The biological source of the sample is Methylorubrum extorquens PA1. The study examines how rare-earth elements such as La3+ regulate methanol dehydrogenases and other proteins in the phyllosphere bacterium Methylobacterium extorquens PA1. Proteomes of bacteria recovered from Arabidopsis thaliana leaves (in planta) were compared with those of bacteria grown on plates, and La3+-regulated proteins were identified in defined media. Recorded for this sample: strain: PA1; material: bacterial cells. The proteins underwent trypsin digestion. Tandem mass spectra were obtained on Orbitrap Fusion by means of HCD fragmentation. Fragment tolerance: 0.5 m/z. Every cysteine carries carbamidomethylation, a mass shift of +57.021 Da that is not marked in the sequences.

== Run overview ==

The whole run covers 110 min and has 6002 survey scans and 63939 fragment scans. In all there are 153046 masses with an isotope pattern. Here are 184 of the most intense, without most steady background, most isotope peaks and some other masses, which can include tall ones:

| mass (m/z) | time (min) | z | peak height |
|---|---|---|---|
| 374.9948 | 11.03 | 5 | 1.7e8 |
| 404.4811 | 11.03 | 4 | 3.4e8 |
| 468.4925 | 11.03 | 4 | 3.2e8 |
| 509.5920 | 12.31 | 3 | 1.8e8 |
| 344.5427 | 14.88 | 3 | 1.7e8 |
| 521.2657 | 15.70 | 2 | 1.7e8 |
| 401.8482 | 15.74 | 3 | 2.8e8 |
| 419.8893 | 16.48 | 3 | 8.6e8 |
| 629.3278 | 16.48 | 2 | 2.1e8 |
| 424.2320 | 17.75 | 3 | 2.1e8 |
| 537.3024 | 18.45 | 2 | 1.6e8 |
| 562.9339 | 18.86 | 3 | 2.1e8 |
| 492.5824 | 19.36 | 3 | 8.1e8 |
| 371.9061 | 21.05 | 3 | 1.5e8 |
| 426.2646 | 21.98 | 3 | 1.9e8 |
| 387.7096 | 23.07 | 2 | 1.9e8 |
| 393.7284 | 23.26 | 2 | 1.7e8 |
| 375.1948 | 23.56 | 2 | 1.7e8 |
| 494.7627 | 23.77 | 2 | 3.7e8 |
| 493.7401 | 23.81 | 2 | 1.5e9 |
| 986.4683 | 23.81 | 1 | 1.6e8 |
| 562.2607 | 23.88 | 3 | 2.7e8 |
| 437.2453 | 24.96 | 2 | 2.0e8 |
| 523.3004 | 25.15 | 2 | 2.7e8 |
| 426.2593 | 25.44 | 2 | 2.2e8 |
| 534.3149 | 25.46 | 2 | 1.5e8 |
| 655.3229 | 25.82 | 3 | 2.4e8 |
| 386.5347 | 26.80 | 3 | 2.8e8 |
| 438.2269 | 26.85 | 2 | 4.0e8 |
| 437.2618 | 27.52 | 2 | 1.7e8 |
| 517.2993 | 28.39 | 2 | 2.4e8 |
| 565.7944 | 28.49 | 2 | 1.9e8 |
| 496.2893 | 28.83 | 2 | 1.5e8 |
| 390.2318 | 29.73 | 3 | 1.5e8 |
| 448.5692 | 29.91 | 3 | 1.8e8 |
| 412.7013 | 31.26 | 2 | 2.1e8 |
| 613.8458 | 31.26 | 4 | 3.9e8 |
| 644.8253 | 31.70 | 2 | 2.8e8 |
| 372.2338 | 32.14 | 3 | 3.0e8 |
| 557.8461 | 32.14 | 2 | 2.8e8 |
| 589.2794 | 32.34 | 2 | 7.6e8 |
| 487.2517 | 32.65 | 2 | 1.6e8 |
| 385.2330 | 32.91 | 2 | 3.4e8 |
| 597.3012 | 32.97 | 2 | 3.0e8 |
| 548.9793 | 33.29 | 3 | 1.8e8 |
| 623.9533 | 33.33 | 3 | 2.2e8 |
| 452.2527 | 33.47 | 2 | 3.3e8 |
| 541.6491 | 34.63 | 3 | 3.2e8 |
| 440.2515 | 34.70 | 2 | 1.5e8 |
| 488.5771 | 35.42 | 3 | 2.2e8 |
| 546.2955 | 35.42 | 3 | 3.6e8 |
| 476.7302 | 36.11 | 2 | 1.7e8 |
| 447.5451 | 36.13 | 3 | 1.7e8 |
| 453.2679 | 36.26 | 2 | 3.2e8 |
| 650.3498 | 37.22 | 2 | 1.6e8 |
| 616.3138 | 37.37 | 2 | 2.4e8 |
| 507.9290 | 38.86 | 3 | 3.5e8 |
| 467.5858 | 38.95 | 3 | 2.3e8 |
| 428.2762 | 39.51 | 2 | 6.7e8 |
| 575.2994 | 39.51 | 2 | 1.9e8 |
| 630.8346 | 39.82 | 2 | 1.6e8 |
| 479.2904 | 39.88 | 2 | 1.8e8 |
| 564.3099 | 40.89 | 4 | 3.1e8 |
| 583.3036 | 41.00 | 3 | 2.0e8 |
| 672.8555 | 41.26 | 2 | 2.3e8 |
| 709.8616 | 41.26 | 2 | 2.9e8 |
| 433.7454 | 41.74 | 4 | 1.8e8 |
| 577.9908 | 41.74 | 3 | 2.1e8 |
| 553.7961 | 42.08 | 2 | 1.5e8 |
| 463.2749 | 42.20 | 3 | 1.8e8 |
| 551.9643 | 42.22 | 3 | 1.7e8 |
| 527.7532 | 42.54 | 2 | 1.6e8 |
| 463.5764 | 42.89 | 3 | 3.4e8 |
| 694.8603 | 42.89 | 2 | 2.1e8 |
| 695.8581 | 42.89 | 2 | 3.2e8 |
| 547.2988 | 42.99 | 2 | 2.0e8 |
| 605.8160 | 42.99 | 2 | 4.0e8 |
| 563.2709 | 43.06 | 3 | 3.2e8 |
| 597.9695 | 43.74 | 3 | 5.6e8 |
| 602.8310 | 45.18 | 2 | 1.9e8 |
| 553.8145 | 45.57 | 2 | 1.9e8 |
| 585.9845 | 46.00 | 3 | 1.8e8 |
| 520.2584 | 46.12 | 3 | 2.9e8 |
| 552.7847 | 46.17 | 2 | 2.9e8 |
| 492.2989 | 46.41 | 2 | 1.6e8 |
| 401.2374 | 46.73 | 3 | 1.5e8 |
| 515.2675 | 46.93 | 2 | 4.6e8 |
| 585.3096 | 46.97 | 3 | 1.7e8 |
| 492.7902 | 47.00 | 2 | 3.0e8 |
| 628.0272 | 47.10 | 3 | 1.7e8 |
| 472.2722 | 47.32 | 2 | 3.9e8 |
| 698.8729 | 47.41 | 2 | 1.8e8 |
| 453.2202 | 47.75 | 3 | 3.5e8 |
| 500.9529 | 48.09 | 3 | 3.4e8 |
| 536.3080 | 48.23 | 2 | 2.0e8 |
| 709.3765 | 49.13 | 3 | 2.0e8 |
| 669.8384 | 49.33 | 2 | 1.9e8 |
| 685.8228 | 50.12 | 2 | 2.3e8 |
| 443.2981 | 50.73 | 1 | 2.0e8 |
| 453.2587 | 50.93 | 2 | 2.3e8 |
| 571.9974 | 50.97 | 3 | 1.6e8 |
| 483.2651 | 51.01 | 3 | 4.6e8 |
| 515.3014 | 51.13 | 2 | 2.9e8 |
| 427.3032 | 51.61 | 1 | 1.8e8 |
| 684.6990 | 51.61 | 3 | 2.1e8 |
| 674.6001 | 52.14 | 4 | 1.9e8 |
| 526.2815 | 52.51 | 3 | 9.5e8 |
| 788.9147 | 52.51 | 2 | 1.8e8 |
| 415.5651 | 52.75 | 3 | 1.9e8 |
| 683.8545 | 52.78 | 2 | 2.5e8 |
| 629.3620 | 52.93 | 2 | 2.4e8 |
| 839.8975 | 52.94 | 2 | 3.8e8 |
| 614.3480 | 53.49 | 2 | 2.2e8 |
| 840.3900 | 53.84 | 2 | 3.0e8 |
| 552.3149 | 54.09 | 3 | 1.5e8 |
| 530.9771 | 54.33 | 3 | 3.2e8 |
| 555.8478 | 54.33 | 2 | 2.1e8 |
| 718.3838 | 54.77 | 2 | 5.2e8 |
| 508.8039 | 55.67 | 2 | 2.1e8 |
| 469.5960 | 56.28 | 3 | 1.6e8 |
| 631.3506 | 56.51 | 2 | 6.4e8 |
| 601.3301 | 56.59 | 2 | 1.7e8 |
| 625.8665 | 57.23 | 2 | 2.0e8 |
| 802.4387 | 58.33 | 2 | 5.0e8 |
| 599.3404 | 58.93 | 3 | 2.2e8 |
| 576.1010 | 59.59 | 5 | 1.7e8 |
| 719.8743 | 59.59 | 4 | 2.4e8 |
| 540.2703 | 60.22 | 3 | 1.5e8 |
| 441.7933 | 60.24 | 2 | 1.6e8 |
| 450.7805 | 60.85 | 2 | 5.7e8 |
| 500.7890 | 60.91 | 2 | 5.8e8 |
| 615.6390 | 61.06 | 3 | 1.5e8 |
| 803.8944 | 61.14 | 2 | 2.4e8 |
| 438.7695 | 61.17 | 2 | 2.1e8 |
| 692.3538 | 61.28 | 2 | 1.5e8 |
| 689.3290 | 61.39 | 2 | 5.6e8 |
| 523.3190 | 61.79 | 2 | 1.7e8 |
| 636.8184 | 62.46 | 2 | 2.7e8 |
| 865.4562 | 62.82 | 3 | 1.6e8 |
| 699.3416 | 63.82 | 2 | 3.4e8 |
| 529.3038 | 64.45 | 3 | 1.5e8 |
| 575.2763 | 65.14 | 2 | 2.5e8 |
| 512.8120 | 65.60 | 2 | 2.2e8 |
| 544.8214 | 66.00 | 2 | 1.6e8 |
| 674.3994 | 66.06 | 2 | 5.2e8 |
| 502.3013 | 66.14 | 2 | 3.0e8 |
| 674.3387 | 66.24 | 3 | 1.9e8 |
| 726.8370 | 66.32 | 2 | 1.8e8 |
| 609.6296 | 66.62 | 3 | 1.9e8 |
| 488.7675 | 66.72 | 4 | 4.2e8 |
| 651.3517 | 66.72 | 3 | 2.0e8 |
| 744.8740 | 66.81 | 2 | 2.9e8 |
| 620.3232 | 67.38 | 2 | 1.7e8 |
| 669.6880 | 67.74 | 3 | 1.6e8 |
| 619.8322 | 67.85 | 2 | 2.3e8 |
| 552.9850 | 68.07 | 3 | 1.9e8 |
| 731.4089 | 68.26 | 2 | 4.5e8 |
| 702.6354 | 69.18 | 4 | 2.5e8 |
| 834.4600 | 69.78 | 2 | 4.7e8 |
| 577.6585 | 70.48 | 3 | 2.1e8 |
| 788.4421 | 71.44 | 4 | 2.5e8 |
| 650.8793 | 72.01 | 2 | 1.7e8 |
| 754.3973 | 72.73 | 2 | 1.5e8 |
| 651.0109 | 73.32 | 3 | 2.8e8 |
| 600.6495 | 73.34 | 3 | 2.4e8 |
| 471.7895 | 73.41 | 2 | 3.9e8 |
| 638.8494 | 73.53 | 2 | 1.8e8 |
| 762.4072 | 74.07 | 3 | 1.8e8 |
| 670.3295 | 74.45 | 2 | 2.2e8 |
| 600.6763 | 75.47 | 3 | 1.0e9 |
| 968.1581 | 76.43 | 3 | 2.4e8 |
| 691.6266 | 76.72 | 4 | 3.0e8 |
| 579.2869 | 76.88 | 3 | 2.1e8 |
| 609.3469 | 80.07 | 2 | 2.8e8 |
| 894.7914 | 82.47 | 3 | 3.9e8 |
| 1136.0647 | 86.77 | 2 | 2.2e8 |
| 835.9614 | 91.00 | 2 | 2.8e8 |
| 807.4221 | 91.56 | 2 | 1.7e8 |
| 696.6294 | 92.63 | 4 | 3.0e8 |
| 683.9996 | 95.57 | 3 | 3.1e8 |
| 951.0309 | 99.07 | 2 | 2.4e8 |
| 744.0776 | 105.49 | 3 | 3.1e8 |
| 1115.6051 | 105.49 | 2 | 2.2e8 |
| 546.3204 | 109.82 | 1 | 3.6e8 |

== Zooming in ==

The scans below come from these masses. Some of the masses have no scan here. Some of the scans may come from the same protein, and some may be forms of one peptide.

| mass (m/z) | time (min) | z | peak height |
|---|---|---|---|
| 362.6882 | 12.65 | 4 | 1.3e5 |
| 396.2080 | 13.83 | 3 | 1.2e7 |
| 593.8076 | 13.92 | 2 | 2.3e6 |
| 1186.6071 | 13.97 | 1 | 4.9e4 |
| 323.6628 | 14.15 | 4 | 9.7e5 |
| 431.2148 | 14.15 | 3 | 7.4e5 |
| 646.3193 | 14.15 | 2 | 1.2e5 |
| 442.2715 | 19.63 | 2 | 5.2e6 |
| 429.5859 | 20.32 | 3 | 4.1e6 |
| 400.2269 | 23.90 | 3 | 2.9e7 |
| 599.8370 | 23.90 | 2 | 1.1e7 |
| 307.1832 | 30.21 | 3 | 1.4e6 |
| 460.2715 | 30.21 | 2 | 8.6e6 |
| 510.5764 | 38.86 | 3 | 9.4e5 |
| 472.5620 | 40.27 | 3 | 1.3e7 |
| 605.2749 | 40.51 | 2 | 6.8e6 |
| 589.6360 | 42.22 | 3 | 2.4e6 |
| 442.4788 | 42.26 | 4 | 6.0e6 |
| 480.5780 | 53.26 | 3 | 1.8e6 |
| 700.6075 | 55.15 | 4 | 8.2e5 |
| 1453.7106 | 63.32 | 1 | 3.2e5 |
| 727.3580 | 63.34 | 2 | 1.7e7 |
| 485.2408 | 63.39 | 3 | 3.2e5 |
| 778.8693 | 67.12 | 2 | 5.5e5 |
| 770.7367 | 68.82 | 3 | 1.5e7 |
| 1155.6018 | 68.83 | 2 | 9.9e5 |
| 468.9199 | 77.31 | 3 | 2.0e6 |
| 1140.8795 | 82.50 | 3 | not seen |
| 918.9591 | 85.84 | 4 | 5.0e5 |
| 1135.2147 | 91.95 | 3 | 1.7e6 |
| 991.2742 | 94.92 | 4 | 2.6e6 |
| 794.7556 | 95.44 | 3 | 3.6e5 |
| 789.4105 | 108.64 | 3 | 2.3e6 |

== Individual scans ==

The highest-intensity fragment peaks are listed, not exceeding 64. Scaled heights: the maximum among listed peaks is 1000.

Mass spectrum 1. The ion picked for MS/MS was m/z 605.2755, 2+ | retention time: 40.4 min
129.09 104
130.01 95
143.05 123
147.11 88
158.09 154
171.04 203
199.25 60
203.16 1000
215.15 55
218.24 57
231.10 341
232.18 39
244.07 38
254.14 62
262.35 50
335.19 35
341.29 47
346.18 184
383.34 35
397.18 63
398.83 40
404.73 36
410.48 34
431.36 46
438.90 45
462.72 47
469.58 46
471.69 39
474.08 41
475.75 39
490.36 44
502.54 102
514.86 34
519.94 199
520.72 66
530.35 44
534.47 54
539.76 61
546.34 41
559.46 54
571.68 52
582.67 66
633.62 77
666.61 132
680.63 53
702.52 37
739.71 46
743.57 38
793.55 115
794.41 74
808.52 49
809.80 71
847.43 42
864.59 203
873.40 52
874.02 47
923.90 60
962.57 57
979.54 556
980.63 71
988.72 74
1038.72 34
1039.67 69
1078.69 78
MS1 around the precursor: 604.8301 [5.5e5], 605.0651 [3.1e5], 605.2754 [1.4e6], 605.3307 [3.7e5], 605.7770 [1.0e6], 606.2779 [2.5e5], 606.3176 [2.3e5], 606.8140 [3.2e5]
Sequence: MVDACMANGIK (very strong)
Protein: CoA ester lyase (BK022_25435, A0A1S1NV59, Methylorubrum extorquens)
Annotation: 129.09 y1-H2O | 147.11 y1 | 203.16 a2 | 231.10 b2 | 346.18 b3 | 431.36 y4 | 502.54 y5 | 559.46 b5-H2O | 633.62 y6 | 793.55 y7 | 794.41 y7 13C | 864.59 y8 | 962.57 y9-NH3 | 979.54 y9 | 980.63 y9 13C | 1078.69 y10

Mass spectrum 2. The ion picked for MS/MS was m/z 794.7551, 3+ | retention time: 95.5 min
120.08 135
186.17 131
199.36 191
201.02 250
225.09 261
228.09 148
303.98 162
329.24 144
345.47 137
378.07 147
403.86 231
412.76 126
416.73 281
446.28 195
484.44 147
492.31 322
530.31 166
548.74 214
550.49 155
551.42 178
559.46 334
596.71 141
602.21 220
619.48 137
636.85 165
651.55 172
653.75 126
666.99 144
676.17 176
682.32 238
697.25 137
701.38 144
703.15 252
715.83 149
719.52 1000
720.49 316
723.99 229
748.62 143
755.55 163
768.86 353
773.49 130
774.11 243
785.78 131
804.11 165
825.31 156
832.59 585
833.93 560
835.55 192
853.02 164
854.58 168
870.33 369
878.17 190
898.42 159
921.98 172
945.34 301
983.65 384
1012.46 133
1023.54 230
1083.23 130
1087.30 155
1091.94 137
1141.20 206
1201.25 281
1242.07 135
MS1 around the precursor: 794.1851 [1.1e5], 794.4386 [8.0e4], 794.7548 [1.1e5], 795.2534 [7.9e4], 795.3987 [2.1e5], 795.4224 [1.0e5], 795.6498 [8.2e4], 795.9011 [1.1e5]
Sequence: AFTIDHPALGPTESLLCLTGLR (strong)
Protein: Tat pathway signal sequence domain protein (BK022_04840, A0A1S1P3H7, Methylorubrum extorquens)
Annotation: 120.08 F immonium | 345.47 y3 | 446.28 y4 | 530.31 b5-H2O | 559.46 y5 | 666.99 b13-H2O^2 | 676.17 b13^2 | 701.38 y6-H2O | 719.52 y6 | 720.49 y6 13C | 832.59 y7 | 835.55 b8-H2O | 945.34 y8 | 1023.54 b10

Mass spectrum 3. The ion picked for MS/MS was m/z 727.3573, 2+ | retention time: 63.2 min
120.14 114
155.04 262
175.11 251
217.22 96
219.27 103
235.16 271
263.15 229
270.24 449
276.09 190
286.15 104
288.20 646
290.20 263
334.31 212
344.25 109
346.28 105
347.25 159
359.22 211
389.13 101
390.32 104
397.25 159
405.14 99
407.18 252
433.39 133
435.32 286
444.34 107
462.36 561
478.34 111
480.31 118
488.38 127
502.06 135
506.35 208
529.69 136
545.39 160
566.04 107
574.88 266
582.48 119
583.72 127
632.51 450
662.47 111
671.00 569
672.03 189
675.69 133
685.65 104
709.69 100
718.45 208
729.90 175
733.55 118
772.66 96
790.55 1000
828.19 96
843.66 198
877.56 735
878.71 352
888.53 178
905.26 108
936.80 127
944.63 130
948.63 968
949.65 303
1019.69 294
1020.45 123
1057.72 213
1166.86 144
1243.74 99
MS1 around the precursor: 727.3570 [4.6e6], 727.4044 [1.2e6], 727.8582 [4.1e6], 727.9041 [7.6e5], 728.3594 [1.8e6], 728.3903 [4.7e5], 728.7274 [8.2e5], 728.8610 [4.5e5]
Sequence: ATDFAASGTGLWTR (very strong)
Protein: CoA ester lyase (BK022_25435, A0A1S1NV59, Methylorubrum extorquens)
Annotation: 120.14 F immonium | 175.11 y1 | 270.24 b3-H2O | 288.20 b3 | 435.32 b4 | 444.34 y3-H2O | 462.36 y3 | 478.34 a5 | 488.38 b5-H2O | 506.35 b5 | 632.51 y5 | 718.45 prec-H2O^2 | 733.55 y6 | 790.55 y7 | 877.56 y8 | 878.71 y8 13C | 948.63 y9 | 949.65 y9 13C | 1019.69 y10

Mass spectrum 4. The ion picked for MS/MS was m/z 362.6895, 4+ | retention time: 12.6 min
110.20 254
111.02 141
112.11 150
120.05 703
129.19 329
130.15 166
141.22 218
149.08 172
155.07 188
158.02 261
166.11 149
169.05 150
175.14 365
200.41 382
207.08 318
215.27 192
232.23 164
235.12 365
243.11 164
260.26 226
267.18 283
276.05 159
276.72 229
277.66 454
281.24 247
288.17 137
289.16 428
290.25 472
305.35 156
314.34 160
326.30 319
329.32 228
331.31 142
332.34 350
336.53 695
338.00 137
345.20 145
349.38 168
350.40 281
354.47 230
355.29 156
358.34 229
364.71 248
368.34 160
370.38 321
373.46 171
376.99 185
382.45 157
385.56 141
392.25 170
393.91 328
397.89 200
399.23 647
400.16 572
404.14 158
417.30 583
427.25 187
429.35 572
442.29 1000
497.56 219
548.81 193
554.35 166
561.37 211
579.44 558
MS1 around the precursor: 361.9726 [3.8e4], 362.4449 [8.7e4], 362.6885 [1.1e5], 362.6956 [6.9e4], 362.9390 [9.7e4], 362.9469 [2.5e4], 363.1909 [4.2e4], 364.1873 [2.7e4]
Sequence: RIGDHFAPHQGGR (very strong)
Protein: Beta-ribofuranosylaminobenzene 5'-phosphate synthase family (TK0001_4146, A0A2N9ATW8, Methylorubrum extorquens)
Annotation: 110.20 H immonium | 120.05 F immonium | 129.19 a1 | 175.14 y1 | 232.23 y2 | 289.16 y3 | 290.25 b5^2 | 326.30 y6^2 | 336.53 y9^3 | 399.23 b7^2 or y4-H2O | 417.30 y4 | 442.29 b4 | 554.35 y5 | 561.37 b5-H2O or y10^2 | 579.44 b5

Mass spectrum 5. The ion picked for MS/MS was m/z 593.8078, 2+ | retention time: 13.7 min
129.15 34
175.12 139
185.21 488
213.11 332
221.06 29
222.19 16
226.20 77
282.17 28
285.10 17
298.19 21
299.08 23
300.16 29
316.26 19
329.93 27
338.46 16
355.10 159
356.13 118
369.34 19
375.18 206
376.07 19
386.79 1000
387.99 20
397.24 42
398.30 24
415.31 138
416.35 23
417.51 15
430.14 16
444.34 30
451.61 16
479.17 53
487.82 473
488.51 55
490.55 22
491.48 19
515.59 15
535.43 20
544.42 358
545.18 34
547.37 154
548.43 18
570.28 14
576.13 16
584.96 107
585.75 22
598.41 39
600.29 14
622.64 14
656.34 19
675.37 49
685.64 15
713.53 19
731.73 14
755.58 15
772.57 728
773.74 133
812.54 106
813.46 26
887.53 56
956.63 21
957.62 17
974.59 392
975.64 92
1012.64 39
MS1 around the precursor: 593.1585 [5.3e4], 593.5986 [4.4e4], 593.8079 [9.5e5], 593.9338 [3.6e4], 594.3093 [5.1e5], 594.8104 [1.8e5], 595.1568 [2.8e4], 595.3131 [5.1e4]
Sequence: VLSDPKGDAER (very strong)
Protein: CoA ester lyase (BK022_25435, A0A1S1NV59, Methylorubrum extorquens)
Annotation: 175.12 y1 | 185.21 a2 | 213.11 b2 | 282.17 b3-H2O | 300.16 b3 | 375.18 y3 | 376.07 y3 13C | 386.79 y7^2 | 397.24 b4-H2O | 415.31 b4 | 416.35 b4 13C | 444.34 y8^2 | 487.82 y9^2 | 544.42 y10^2 | 547.37 y5 | 548.43 y5 13C | 584.96 prec-H2O^2 | 675.37 y6 | 772.57 y7 | 773.74 y7 13C | 812.54 b8 | 813.46 b8 13C | 887.53 y8 | 956.63 y9-H2O | 974.59 y9 | 975.64 y9 13C | 1012.64 b10

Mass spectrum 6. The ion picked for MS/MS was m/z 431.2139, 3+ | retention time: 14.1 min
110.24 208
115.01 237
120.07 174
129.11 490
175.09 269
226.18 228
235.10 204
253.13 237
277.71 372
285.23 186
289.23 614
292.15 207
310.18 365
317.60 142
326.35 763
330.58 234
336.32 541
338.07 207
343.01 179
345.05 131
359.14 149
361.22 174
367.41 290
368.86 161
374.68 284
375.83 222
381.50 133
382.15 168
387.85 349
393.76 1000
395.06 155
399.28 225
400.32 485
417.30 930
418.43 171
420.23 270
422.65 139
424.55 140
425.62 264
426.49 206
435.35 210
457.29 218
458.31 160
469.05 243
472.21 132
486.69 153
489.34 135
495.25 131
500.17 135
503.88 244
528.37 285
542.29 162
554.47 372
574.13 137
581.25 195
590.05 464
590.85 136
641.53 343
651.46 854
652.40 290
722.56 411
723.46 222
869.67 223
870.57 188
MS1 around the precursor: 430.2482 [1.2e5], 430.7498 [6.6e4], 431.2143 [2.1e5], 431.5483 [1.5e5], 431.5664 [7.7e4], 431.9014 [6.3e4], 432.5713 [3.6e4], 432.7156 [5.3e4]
Relative to scan 4, this peptide measures about 156.11 Da lighter. Recurring here: that scan's y1, y3, y4, y5, y6^2 and y9^3.
Sequence: IGDHFAPHQGGR (very strong)
Protein: Beta-ribofuranosylaminobenzene 5'-phosphate synthase family (TK0001_4146, A0A2N9ATW8, Methylorubrum extorquens)
Annotation: 110.24 H immonium | 120.07 F immonium | 175.09 y1 | 277.71 y5^2 | 289.23 y3 | 326.35 y6^2 | 336.32 y9^3 | 393.76 y11^3 | 399.28 y4-H2O | 417.30 y4 | 418.43 y4 13C | 425.62 prec-H2O^3 | 435.35 y8^2 | 503.88 y9^2 | 554.47 y5 | 590.05 y11^2 | 641.53 b6 | 651.46 y6 | 652.40 y6 13C | 722.56 y7 | 723.46 y7 13C | 869.67 y8

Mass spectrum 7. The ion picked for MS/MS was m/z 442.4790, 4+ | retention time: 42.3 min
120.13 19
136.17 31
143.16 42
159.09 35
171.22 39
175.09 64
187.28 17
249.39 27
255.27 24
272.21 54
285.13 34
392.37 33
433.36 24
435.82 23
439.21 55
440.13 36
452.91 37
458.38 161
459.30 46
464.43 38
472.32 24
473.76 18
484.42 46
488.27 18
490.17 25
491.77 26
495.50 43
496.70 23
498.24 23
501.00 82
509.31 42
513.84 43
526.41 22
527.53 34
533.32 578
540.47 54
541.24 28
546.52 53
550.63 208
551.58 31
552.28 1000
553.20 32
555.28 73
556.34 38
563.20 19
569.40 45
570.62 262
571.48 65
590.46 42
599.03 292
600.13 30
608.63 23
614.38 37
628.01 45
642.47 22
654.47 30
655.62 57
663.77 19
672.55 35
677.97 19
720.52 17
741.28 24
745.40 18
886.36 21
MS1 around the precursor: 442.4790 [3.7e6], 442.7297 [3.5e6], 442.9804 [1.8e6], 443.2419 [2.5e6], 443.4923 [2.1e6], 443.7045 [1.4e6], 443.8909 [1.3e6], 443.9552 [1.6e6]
Sequence: LGPREDVVRDGDWPR (very strong)
Protein: Crp/Fnr family transcriptional regulator (BK022_05920, A0A1S1P8P8, Methylorubrum extorquens)
Annotation: 143.16 a2 | 159.09 W immonium | 171.22 b2 | 175.09 y1 | 272.21 y2 | 458.38 y3 | 459.30 y3 13C | 501.00 y8^2 | 533.32 y13^3 | 550.63 y9^2 | 552.28 y14^3 | 555.28 y4-H2O | 569.40 b10^2 | 599.03 y10-H2O^2 | 672.55 y11^2 | 745.40 y6

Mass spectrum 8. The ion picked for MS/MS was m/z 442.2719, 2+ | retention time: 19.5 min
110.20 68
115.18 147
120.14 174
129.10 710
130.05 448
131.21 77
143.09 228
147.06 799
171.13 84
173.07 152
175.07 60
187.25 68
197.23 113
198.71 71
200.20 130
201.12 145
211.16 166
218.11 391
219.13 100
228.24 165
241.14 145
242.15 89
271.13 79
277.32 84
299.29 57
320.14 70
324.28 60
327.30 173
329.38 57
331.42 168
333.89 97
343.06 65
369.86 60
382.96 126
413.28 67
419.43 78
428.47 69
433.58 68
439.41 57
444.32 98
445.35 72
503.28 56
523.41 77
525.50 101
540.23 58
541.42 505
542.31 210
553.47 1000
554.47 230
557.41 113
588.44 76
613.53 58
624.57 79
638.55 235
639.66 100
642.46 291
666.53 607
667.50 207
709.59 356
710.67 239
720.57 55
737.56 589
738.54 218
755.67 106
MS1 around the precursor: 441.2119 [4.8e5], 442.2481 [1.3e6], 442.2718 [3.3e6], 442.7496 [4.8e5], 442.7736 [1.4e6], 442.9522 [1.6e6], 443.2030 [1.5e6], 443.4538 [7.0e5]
Sequence: ARVPELAK (very strong)
Protein: CoA ester lyase (BK022_25435, A0A1S1NV59, Methylorubrum extorquens)
Annotation: 147.06 y1 | 200.20 a2 or y2-H2O | 211.16 b2-NH3 | 218.11 y2 | 228.24 b2 | 299.29 a3 | 327.30 b3 | 331.42 y3 | 553.47 b5 | 554.47 b5 13C | 557.41 y5 | 666.53 b6 | 667.50 b6 13C | 720.57 b7-NH3 | 737.56 b7 | 738.54 b7 13C

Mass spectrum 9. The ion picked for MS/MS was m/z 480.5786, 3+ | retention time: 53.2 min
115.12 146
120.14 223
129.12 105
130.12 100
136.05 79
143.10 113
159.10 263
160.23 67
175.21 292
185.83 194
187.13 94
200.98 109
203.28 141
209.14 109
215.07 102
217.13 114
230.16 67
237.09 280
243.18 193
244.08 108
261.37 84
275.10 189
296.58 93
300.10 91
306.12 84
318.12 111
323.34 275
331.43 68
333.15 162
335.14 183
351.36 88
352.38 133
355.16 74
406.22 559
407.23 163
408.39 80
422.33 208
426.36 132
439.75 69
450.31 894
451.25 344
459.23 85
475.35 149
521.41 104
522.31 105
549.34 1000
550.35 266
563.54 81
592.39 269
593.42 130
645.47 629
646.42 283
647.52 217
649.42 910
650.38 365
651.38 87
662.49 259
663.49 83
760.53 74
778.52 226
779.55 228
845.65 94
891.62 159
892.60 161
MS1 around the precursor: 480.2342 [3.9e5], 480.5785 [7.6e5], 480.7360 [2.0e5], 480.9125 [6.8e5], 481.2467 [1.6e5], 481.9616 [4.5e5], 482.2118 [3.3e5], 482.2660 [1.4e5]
Sequence: HVNVVLEGWACR (very strong)
Protein: Crp/Fnr family transcriptional regulator (BK022_05920, A0A1S1P8P8, Methylorubrum extorquens)
Annotation: 159.10 W immonium | 175.21 y1 | 209.14 a2 | 335.14 y2 | 406.22 y3 | 407.23 y3 13C | 422.33 a4 | 450.31 b4 | 451.25 b4 13C | 521.41 a5 | 549.34 b5 | 550.35 b5 13C | 592.39 y4 | 593.42 y4 13C | 649.42 y5 | 650.38 y5 13C | 662.49 b6 | 663.49 b6 13C | 760.53 y6-H2O | 778.52 y6 | 891.62 y7

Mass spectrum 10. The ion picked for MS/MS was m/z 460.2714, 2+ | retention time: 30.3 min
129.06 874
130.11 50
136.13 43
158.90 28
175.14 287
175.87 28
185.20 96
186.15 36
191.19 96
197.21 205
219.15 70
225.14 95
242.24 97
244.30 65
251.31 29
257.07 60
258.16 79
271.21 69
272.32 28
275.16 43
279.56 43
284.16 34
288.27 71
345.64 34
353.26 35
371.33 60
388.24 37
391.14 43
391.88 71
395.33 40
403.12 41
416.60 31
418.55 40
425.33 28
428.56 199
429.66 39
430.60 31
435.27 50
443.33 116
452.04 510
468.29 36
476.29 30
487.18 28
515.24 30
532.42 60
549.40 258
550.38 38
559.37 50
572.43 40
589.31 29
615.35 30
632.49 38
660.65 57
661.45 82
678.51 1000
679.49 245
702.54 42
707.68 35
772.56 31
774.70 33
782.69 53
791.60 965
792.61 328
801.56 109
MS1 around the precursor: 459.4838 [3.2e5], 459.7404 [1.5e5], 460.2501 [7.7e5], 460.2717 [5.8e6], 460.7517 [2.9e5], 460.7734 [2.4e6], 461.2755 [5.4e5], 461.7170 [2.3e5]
Sequence: KLENFIR (very strong)
Protein: Crp/Fnr family transcriptional regulator (BK022_05920, A0A1S1P8P8, Methylorubrum extorquens)
Annotation: 175.14 y1 | 225.14 b2-NH3 | 242.24 b2 | 271.21 y2-NH3 | 288.27 y2 | 353.26 b3-H2O | 371.33 b3 | 435.27 y3 | 468.29 b4-NH3 | 549.40 y4 | 550.38 y4 13C | 615.35 b5-NH3 | 632.49 b5 | 661.45 y5-NH3 | 678.51 y5 | 679.49 y5 13C | 791.60 y6 | 792.61 y6 13C

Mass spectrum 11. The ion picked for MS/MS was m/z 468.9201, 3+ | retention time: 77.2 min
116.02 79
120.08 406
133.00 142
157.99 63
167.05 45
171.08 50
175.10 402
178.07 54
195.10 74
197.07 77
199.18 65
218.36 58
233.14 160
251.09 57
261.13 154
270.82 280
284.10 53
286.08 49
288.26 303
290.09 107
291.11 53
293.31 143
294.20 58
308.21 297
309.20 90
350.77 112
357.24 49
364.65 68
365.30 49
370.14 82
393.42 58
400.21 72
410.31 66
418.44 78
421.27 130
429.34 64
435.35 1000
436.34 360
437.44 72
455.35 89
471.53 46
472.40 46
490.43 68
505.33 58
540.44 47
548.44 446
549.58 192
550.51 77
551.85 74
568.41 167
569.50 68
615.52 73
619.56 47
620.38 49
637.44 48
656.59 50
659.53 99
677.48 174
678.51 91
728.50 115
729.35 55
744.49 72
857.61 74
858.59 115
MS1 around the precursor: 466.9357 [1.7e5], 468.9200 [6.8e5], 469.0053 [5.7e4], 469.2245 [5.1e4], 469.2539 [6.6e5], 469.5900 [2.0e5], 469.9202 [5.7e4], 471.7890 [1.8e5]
Sequence: LGHLFCELFLR (very strong)
Protein: Crp/Fnr family transcriptional regulator (BK022_05920, A0A1S1P8P8, Methylorubrum extorquens)
Annotation: 120.08 F immonium | 171.08 b2 | 175.10 y1 | 288.26 y2 | 308.21 b3 | 421.27 b4 | 429.34 b7^2 | 435.35 y3 | 436.34 y3 13C | 548.44 y4 | 568.41 b5 | 569.50 b5 13C | 677.48 y5 | 678.51 y5 13C | 728.50 b6 | 729.35 b6 13C | 857.61 b7

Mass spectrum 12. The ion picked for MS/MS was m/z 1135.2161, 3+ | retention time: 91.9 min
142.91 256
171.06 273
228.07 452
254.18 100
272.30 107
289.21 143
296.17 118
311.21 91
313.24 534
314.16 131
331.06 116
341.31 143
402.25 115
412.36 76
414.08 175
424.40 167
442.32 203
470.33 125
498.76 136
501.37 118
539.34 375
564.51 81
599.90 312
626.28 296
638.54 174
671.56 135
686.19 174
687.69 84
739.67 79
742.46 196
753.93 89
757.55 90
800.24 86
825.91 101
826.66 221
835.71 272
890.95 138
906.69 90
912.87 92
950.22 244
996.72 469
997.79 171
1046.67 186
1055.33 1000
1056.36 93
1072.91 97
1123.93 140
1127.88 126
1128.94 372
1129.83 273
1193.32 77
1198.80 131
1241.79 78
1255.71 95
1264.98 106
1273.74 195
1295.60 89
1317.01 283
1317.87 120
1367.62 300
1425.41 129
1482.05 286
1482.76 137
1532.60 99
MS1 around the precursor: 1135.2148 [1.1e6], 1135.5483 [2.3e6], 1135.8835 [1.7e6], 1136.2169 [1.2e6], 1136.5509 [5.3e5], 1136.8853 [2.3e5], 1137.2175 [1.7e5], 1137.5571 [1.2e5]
Sequence: AVGLTNDTSCEFPITQADLGDAMGLSTVHINR (very strong)
Protein: Crp/Fnr family transcriptional regulator (BK022_05920, A0A1S1P8P8, Methylorubrum extorquens)
Annotation: 171.06 b2 | 228.07 b3 | 289.21 y2 | 313.24 a4 | 341.31 b4 | 402.25 y3 | 424.40 b5-H2O | 442.32 b5 | 470.33 y8^2 | 498.76 y9^2 | 539.34 y4 | 564.51 y10^2 | 599.90 y11^2 | 638.54 y5 | 671.56 b7 or y19^3 | 686.19 y13^2 | 739.67 y6 | 742.46 y14^2 | 800.24 y15^2 | 826.66 y7 or y16-H2O^2 | 835.71 y16^2 | 950.22 y18^2 or y26^3 | 996.72 y9 | 997.79 y9 13C | 1055.33 y20^2 | 1128.94 y21^2 | 1193.32 y22^2 | 1198.80 y11 | 1295.60 b12 | 1317.01 y24^2 | 1367.62 y25^2 | 1482.05 y27^2 | 1532.60 y28^2

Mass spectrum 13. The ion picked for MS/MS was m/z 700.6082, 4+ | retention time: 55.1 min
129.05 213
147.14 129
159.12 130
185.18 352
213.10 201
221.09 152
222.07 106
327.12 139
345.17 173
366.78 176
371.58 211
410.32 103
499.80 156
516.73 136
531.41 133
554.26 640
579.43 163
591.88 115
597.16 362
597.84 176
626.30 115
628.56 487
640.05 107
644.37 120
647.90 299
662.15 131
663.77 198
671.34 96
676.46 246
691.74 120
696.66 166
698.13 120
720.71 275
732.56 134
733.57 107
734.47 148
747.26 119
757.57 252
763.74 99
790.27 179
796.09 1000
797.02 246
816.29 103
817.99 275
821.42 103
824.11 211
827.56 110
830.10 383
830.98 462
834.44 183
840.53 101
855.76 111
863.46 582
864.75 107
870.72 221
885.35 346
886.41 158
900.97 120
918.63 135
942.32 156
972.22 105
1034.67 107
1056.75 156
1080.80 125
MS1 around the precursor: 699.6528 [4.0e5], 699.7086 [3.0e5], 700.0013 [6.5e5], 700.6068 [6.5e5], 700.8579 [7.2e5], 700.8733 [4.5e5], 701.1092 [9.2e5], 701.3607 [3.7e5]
Sequence: VLSDPKGDAERASAQQDLWHYTIAK (very strong)
Protein: CoA ester lyase (BK022_25435, A0A1S1NV59, Methylorubrum extorquens)
Annotation: 129.05 y1-H2O | 147.14 y1 | 159.12 W immonium | 185.18 a2 | 213.10 b2 | 366.78 y6^2 | 663.77 b13^2 or y17^3 | 732.56 y6 | 763.74 b15^2 or y20^3 | 796.09 y21^3 | 816.29 y14^2 | 827.56 b16^2 | 863.46 y23^3 | 885.35 b17^2 or b24^3 | 900.97 y24^3 | 918.63 y7 | 1034.67 b19^2 | 1080.80 y19^2

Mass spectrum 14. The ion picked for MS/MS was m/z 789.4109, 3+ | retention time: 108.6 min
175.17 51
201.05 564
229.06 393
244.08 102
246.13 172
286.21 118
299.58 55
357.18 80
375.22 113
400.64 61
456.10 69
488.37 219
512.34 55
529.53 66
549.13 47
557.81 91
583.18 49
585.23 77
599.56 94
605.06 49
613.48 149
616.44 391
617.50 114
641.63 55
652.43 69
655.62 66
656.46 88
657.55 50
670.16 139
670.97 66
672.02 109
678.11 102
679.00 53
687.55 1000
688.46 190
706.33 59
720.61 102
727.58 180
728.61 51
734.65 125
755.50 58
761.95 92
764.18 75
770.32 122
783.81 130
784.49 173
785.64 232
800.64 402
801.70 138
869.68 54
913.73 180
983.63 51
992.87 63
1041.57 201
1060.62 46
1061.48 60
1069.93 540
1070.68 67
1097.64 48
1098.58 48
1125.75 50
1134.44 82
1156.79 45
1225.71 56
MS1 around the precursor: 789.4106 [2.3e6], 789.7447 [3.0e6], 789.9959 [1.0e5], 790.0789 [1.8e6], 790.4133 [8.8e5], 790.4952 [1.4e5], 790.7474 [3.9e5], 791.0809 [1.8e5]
Sequence: VEGPWDIHYIDQLLAQLEAR (very strong)
Protein: CoA ester lyase (BK022_25435, A0A1S1NV59, Methylorubrum extorquens)
Annotation: 175.17 y1 | 201.05 a2 | 229.06 b2 | 246.13 y2 | 286.21 b3 | 357.18 y3-H2O | 375.22 y3 | 488.37 y4 | 616.44 y5 | 617.50 y5 13C | 687.55 y6 | 688.46 y6 13C | 727.58 b12^2 | 785.64 y13^2 | 800.64 y7 | 801.70 y7 13C | 913.73 y8 | 983.63 y16-H2O^2 | 992.87 y16^2 | 1069.93 y18^2 | 1097.64 b9 | 1134.44 y19^2 | 1156.79 y10

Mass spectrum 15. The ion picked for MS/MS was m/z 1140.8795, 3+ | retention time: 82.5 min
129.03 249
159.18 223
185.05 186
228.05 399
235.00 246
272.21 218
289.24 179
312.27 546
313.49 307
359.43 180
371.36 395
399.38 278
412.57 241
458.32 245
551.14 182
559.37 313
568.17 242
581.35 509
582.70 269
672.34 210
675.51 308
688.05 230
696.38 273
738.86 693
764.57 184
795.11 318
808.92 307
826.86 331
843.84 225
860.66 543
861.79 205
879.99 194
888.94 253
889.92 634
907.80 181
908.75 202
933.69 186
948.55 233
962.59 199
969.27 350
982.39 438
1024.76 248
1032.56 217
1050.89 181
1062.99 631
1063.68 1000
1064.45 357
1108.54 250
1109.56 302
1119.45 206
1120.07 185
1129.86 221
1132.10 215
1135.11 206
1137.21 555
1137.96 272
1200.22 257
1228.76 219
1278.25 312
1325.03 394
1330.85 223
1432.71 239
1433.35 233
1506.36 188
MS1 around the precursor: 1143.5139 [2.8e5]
Sequence: AVGLTNDTSCEFPITQADLGDAM[Oxidation]GLSTVHINR at M+1 (weak)
Protein: Crp/Fnr family transcriptional regulator (BK022_05920, A0A1S1P8P8, Methylorubrum extorquens), if the peptide is right
Annotation: 228.05 b3 | 272.21 y2-NH3 | 289.24 y2 | 843.84 y16^2 | 907.80 y17^2 | 1062.99 y20^2 | 1325.03 y24^2 | 1432.71 y26^2

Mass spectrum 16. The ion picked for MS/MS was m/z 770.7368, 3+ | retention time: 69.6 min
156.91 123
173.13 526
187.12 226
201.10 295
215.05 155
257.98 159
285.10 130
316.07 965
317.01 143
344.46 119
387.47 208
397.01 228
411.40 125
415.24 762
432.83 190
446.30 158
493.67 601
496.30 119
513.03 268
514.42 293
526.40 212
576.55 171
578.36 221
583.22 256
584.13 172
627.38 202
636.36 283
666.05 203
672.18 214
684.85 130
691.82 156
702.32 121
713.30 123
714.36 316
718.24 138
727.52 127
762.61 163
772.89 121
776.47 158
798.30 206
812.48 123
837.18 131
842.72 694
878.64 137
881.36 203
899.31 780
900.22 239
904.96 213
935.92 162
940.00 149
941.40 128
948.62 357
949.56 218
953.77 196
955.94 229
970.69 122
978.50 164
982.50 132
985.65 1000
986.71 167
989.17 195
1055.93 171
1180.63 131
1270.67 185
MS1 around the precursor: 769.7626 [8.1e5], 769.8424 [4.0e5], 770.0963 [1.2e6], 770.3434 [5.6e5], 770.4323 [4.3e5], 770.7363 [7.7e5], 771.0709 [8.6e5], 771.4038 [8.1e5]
Sequence: TVDVVLGNLEDAVPADQKEAAR (very strong)
Protein: CoA ester lyase (BK022_25435, A0A1S1NV59, Methylorubrum extorquens)
Annotation: 173.13 a2 | 201.10 b2 | 316.07 b3 | 415.24 b4 | 446.30 y4 | 493.67 y9^2 | 496.30 b5-H2O | 514.42 b5 | 578.36 y11^2 or b11^2 | 627.38 b6 | 702.32 y6 | 798.30 b8 | 842.72 y16^2 | 899.31 y17^2 | 948.62 y18^2 | 985.65 y9 | 986.71 y9 13C | 1055.93 y20^2 | 1270.67 y12

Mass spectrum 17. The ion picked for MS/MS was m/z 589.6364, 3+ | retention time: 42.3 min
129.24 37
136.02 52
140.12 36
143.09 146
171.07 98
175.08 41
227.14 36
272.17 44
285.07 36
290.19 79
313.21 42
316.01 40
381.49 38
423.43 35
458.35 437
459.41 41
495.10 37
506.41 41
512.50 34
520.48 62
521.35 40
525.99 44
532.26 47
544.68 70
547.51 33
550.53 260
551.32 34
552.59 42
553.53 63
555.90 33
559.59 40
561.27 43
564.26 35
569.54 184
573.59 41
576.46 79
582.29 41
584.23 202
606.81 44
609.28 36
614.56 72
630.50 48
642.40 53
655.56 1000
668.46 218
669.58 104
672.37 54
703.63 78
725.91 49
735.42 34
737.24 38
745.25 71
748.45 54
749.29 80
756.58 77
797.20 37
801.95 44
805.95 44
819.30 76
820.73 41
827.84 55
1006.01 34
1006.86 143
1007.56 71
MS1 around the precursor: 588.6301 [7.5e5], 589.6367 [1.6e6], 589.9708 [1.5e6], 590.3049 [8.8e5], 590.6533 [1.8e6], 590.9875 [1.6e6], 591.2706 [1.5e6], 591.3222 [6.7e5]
The same neutral mass as scan 7, in a different charge state and at about the same time. Recurring here: that scan's b2, b10^2, y1, y2, y3, y9^2 and y11^2.
Sequence: LGPREDVVRDGDWPR (very strong)
Protein: Crp/Fnr family transcriptional regulator (BK022_05920, A0A1S1P8P8, Methylorubrum extorquens)
Annotation: 143.09 a2 | 171.07 b2 | 175.08 y1 | 272.17 y2 | 458.35 y3 | 459.41 y3 13C | 550.53 y9^2 | 553.53 b5 | 569.54 b10^2 | 630.50 y5 | 655.56 b12^2 | 668.46 b6 | 669.58 b6 13C | 672.37 y11^2 | 748.45 b13^2

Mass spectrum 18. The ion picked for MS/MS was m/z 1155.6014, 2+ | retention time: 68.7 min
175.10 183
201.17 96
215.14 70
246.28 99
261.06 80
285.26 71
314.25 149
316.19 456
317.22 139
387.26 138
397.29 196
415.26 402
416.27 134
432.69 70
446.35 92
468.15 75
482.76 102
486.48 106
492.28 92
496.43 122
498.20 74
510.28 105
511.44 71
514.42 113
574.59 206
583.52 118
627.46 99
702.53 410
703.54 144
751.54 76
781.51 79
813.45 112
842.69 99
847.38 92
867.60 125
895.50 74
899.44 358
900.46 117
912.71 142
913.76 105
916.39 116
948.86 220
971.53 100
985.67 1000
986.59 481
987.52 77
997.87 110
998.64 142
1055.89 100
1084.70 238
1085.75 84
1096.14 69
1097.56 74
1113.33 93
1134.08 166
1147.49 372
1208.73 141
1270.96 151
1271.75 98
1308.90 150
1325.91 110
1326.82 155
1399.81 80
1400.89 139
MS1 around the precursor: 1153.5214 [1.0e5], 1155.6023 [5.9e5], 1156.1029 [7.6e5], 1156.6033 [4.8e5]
The same neutral mass as scan 16, at another charge. Recurring here: scan 16's y4, y6, y9, y12, y16^2, y17^2, y18^2 and y20^2.
Sequence: TVDVVLGNLEDAVPADQKEAAR (very strong)
Protein: CoA ester lyase (BK022_25435, A0A1S1NV59, Methylorubrum extorquens)
Annotation: 175.10 y1 | 201.17 b2 | 246.28 y2 | 316.19 b3 | 387.26 a4 | 397.29 b4-H2O | 415.26 b4 | 416.27 b4 13C | 446.35 y4 | 486.48 a5 | 496.43 b5-H2O | 514.42 b5 | 574.59 y5 | 627.46 b6 | 702.53 y6 | 703.54 y6 13C | 781.51 b8-NH3 | 842.69 y16^2 | 899.44 y17^2 | 948.86 y18^2 | 985.67 y9 | 986.59 y9 13C | 1055.89 y20^2 | 1084.70 y10 | 1085.75 y10 13C | 1096.14 y21-H2O^2 | 1208.73 b12-H2O | 1270.96 y12 | 1308.90 b13-NH3 | 1325.91 b13 | 1399.81 y13

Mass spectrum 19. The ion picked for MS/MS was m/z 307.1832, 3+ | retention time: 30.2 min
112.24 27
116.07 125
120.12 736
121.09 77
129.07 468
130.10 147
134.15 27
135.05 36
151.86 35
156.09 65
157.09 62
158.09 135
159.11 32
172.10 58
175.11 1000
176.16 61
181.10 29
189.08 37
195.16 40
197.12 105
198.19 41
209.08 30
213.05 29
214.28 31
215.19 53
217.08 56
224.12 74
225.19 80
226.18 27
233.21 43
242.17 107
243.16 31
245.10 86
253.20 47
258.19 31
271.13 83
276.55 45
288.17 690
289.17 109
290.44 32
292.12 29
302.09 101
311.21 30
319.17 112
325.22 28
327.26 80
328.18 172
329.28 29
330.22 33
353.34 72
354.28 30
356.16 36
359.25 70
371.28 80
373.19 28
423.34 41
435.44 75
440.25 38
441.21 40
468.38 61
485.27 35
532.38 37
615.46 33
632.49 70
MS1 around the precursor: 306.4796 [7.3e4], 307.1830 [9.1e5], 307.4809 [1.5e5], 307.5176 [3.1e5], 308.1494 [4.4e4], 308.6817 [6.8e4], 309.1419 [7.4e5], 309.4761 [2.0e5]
The same neutral mass as scan 10, in a different charge state and at about the same time. Recurring here: scan 10's b2, b3, y1 and y2.
Sequence: KLENFIR (very strong)
Protein: Crp/Fnr family transcriptional regulator (BK022_05920, A0A1S1P8P8, Methylorubrum extorquens)
Annotation: 120.12 F immonium | 158.09 y1-NH3 | 175.11 y1 | 225.19 b2-NH3 | 242.17 b2 | 271.13 y2-NH3 | 288.17 y2 | 371.28 b3 | 485.27 b4

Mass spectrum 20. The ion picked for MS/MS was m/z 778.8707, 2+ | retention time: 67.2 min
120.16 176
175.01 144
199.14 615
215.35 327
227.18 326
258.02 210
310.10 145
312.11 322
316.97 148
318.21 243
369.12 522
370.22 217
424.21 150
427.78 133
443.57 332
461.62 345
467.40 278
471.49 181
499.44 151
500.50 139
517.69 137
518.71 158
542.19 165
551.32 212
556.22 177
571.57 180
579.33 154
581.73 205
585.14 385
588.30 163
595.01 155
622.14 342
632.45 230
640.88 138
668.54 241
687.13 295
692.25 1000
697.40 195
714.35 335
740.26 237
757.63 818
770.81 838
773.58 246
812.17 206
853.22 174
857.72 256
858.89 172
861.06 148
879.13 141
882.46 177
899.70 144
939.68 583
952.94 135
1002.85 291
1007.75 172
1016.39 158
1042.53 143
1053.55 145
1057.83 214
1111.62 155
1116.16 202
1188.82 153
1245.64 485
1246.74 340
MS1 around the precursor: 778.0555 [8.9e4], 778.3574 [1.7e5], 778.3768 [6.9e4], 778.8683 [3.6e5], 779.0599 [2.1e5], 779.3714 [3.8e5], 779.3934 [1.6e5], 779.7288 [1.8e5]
Sequence: [Carbamyl]-MHGMSLGPADLAASR (moderate)
Protein: CoA ester lyase (BK022_25435, A0A1S1NV59, Methylorubrum extorquens), if the peptide is right
Annotation: 175.01 b1 or y1 | 312.11 b2 | 369.12 b3 | 499.44 y5-H2O | 595.01 y12^2 | 632.45 y6 | 692.25 y14^2 or b14^2 | 770.81 prec-NH3^2 | 857.72 y9 | 858.89 y9 13C | 1057.83 y11 | 1188.82 y12 | 1245.64 y13 | 1246.74 y13 13C

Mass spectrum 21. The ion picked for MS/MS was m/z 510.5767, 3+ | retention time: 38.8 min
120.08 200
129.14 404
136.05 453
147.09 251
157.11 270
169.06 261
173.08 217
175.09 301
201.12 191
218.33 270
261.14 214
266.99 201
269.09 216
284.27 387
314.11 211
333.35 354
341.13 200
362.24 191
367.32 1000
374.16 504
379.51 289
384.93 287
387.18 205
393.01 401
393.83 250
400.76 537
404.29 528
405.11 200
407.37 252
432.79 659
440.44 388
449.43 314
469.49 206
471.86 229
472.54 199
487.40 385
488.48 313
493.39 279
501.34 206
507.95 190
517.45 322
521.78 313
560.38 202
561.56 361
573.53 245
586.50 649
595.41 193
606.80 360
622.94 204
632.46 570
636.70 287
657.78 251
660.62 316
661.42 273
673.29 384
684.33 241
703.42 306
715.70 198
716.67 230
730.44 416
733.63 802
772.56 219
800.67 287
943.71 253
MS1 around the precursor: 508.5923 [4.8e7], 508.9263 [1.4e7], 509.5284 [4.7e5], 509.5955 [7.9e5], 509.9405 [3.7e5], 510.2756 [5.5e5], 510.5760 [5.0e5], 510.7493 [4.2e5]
Sequence: MHGM[Oxidation]SLGPADLAASR (strong); M[Oxidation]HGMSLGPADLAASR (very weak)
Protein: CoA ester lyase (BK022_25435, A0A1S1NV59, Methylorubrum extorquens)
Annotation under the best match: 175.09 y1 | 269.09 b2 | 333.35 y3 | 400.76 y8^2 | 404.29 y4 | 405.11 y4 13C | 517.45 y5 | 560.38 b5 | 632.46 y6 | 673.29 b6 | 703.42 y7 | 730.44 b7 | 800.67 y8

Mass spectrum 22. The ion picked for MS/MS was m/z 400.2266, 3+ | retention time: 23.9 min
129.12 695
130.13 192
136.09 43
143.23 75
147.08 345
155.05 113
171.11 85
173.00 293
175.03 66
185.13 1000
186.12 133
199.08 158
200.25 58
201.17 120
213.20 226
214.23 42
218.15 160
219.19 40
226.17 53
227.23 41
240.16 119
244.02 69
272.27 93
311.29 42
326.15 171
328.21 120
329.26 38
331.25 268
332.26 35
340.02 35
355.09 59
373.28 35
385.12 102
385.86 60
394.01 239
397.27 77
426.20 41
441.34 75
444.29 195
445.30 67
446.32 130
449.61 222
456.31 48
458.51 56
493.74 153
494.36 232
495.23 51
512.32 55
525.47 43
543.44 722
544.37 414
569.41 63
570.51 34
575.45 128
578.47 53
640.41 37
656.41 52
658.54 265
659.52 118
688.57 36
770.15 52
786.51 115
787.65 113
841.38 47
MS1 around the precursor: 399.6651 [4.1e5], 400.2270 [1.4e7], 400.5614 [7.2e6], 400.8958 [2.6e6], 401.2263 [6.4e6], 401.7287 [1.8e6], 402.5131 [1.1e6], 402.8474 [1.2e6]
Sequence: LVAEKDPDLAK (very strong)
Protein: CoA ester lyase (BK022_25435, A0A1S1NV59, Methylorubrum extorquens)
Annotation: 129.12 y1-H2O | 147.08 y1 | 185.13 a2 | 201.17 y2-NH3 | 213.20 b2 | 218.15 y2 | 272.27 y5^2 | 331.25 y3 | 394.01 y7^2 | 446.32 y4 | 458.51 y8^2 | 493.74 y9^2 | 543.44 y10^2 or y5 | 640.41 y6-H2O | 656.41 b6 | 786.51 y7

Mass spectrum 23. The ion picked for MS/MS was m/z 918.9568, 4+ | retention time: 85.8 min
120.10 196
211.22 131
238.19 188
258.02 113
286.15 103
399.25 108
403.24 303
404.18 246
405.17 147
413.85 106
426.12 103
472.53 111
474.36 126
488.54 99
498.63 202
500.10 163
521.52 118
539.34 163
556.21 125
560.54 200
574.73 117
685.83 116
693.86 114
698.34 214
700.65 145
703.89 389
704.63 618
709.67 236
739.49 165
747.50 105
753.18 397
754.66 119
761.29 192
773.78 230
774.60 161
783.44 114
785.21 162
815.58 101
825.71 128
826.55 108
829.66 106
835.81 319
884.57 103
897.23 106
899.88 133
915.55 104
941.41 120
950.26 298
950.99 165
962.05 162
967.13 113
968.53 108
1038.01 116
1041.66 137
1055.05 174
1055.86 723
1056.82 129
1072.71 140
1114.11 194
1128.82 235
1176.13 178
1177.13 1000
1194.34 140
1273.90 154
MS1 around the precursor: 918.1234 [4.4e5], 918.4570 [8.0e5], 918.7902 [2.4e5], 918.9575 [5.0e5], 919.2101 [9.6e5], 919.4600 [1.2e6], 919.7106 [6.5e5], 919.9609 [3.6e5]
Relative to scan 12, this peptide measures about 269.17 Da heavier. Recurring here: scan 12's y4, y6, y16^2 and y20^2.
Sequence: LRAVGLTNDTSCEFPITQADLGDAMGLSTVHINR (strong)
Protein: Crp/Fnr family transcriptional regulator (BK022_05920, A0A1S1P8P8, Methylorubrum extorquens)
Annotation: 120.10 F immonium | 521.52 b10^2 | 539.34 y4 | 703.89 y20^3 | 709.67 b13^2 | 739.49 y6 | 753.18 y21^3 | 825.71 b8 | 835.81 y16^2 | 899.88 y17^2 | 950.26 y18^2 or y26^3 | 1038.01 b19^2 | 1041.66 b10 | 1055.05 y20^2 | 1128.82 y21^2 or b11 | 1273.90 b24^2

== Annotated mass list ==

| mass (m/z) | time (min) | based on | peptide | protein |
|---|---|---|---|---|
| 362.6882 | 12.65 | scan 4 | RIGDHFAPHQGGR | Beta-ribofuranosylaminobenzene 5'-phosphate synthase family (A0A2N9ATW8) |
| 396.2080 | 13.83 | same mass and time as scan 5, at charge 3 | VLSDPKGDAER | CoA ester lyase (A0A1S1NV59) |
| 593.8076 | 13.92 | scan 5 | VLSDPKGDAER | CoA ester lyase (A0A1S1NV59) |
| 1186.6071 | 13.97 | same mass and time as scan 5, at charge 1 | VLSDPKGDAER | CoA ester lyase (A0A1S1NV59) |
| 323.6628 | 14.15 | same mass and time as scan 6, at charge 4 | IGDHFAPHQGGR | Beta-ribofuranosylaminobenzene 5'-phosphate synthase family (A0A2N9ATW8) |
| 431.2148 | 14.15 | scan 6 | IGDHFAPHQGGR | Beta-ribofuranosylaminobenzene 5'-phosphate synthase family (A0A2N9ATW8) |
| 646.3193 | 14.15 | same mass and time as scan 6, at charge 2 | IGDHFAPHQGGR | Beta-ribofuranosylaminobenzene 5'-phosphate synthase family (A0A2N9ATW8) |
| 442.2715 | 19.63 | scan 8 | ARVPELAK | CoA ester lyase (A0A1S1NV59) |
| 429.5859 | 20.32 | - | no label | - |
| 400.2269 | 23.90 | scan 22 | LVAEKDPDLAK | CoA ester lyase (A0A1S1NV59) |
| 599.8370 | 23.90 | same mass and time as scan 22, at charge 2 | LVAEKDPDLAK | CoA ester lyase (A0A1S1NV59) |
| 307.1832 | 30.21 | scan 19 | KLENFIR | Crp/Fnr family transcriptional regulator (A0A1S1P8P8) |
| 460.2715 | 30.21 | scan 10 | KLENFIR | Crp/Fnr family transcriptional regulator (A0A1S1P8P8) |
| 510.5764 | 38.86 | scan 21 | MHGM[Oxidation]SLGPADLAASR (site uncertain) | CoA ester lyase (A0A1S1NV59) |
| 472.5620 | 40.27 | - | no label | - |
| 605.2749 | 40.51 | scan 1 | MVDACMANGIK | CoA ester lyase (A0A1S1NV59) |
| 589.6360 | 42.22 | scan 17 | LGPREDVVRDGDWPR | Crp/Fnr family transcriptional regulator (A0A1S1P8P8) |
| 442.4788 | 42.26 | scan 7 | LGPREDVVRDGDWPR | Crp/Fnr family transcriptional regulator (A0A1S1P8P8) |
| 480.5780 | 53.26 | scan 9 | HVNVVLEGWACR | Crp/Fnr family transcriptional regulator (A0A1S1P8P8) |
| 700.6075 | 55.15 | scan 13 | VLSDPKGDAERASAQQDLWHYTIAK | CoA ester lyase (A0A1S1NV59) |
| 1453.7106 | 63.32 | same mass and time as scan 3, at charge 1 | ATDFAASGTGLWTR | CoA ester lyase (A0A1S1NV59) |
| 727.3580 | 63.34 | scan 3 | ATDFAASGTGLWTR | CoA ester lyase (A0A1S1NV59) |
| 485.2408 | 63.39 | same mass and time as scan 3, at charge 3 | ATDFAASGTGLWTR | CoA ester lyase (A0A1S1NV59) |
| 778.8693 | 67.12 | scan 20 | [Carbamyl]-MHGMSLGPADLAASR (uncertain) | CoA ester lyase (A0A1S1NV59), if the peptide is right |
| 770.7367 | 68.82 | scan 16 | TVDVVLGNLEDAVPADQKEAAR | CoA ester lyase (A0A1S1NV59) |
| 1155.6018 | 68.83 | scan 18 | TVDVVLGNLEDAVPADQKEAAR | CoA ester lyase (A0A1S1NV59) |
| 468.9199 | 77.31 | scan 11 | LGHLFCELFLR | Crp/Fnr family transcriptional regulator (A0A1S1P8P8) |
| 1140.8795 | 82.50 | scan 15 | AVGLTNDTSCEFPITQADLGDAM[Oxidation]GLSTVHINR at M+1 (only a guess) | Crp/Fnr family transcriptional regulator (A0A1S1P8P8), if the peptide is right |
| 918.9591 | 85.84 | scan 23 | LRAVGLTNDTSCEFPITQADLGDAMGLSTVHINR | Crp/Fnr family transcriptional regulator (A0A1S1P8P8) |
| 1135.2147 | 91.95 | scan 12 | AVGLTNDTSCEFPITQADLGDAMGLSTVHINR | Crp/Fnr family transcriptional regulator (A0A1S1P8P8) |
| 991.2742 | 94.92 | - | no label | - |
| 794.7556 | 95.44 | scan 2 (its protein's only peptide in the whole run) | AFTIDHPALGPTESLLCLTGLR | Tat pathway signal sequence domain protein (A0A1S1P3H7) (rests on one peptide) |
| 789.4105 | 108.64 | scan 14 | VEGPWDIHYIDQLLAQLEAR | CoA ester lyase (A0A1S1NV59) |

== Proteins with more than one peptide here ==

- Scans 1, 3, 5, 8, 13, 14, 16, 18, 21 and 22: 9 peptides of CoA ester lyase (BK022_25435, A0A1S1NV59, Methylorubrum extorquens). These scans cover residues 42-71, 80-93, 125-144, 176-190, 206-241 and 334-344 of its 349 residues. Scan 20 may belong here too.
- Scans 4 and 6: 2 peptides of Beta-ribofuranosylaminobenzene 5'-phosphate synthase family (TK0001_4146, A0A2N9ATW8, Methylorubrum extorquens). These scans cover residues 361-373 of its 443 residues.
- Scans 7, 9, 10, 11, 12, 17, 19 and 23: 6 peptides of Crp/Fnr family transcriptional regulator (BK022_05920, A0A1S1P8P8, Methylorubrum extorquens). These scans cover residues 8-14, 33-59 and 151-195 of its 244 residues. Scan 15 may belong here too.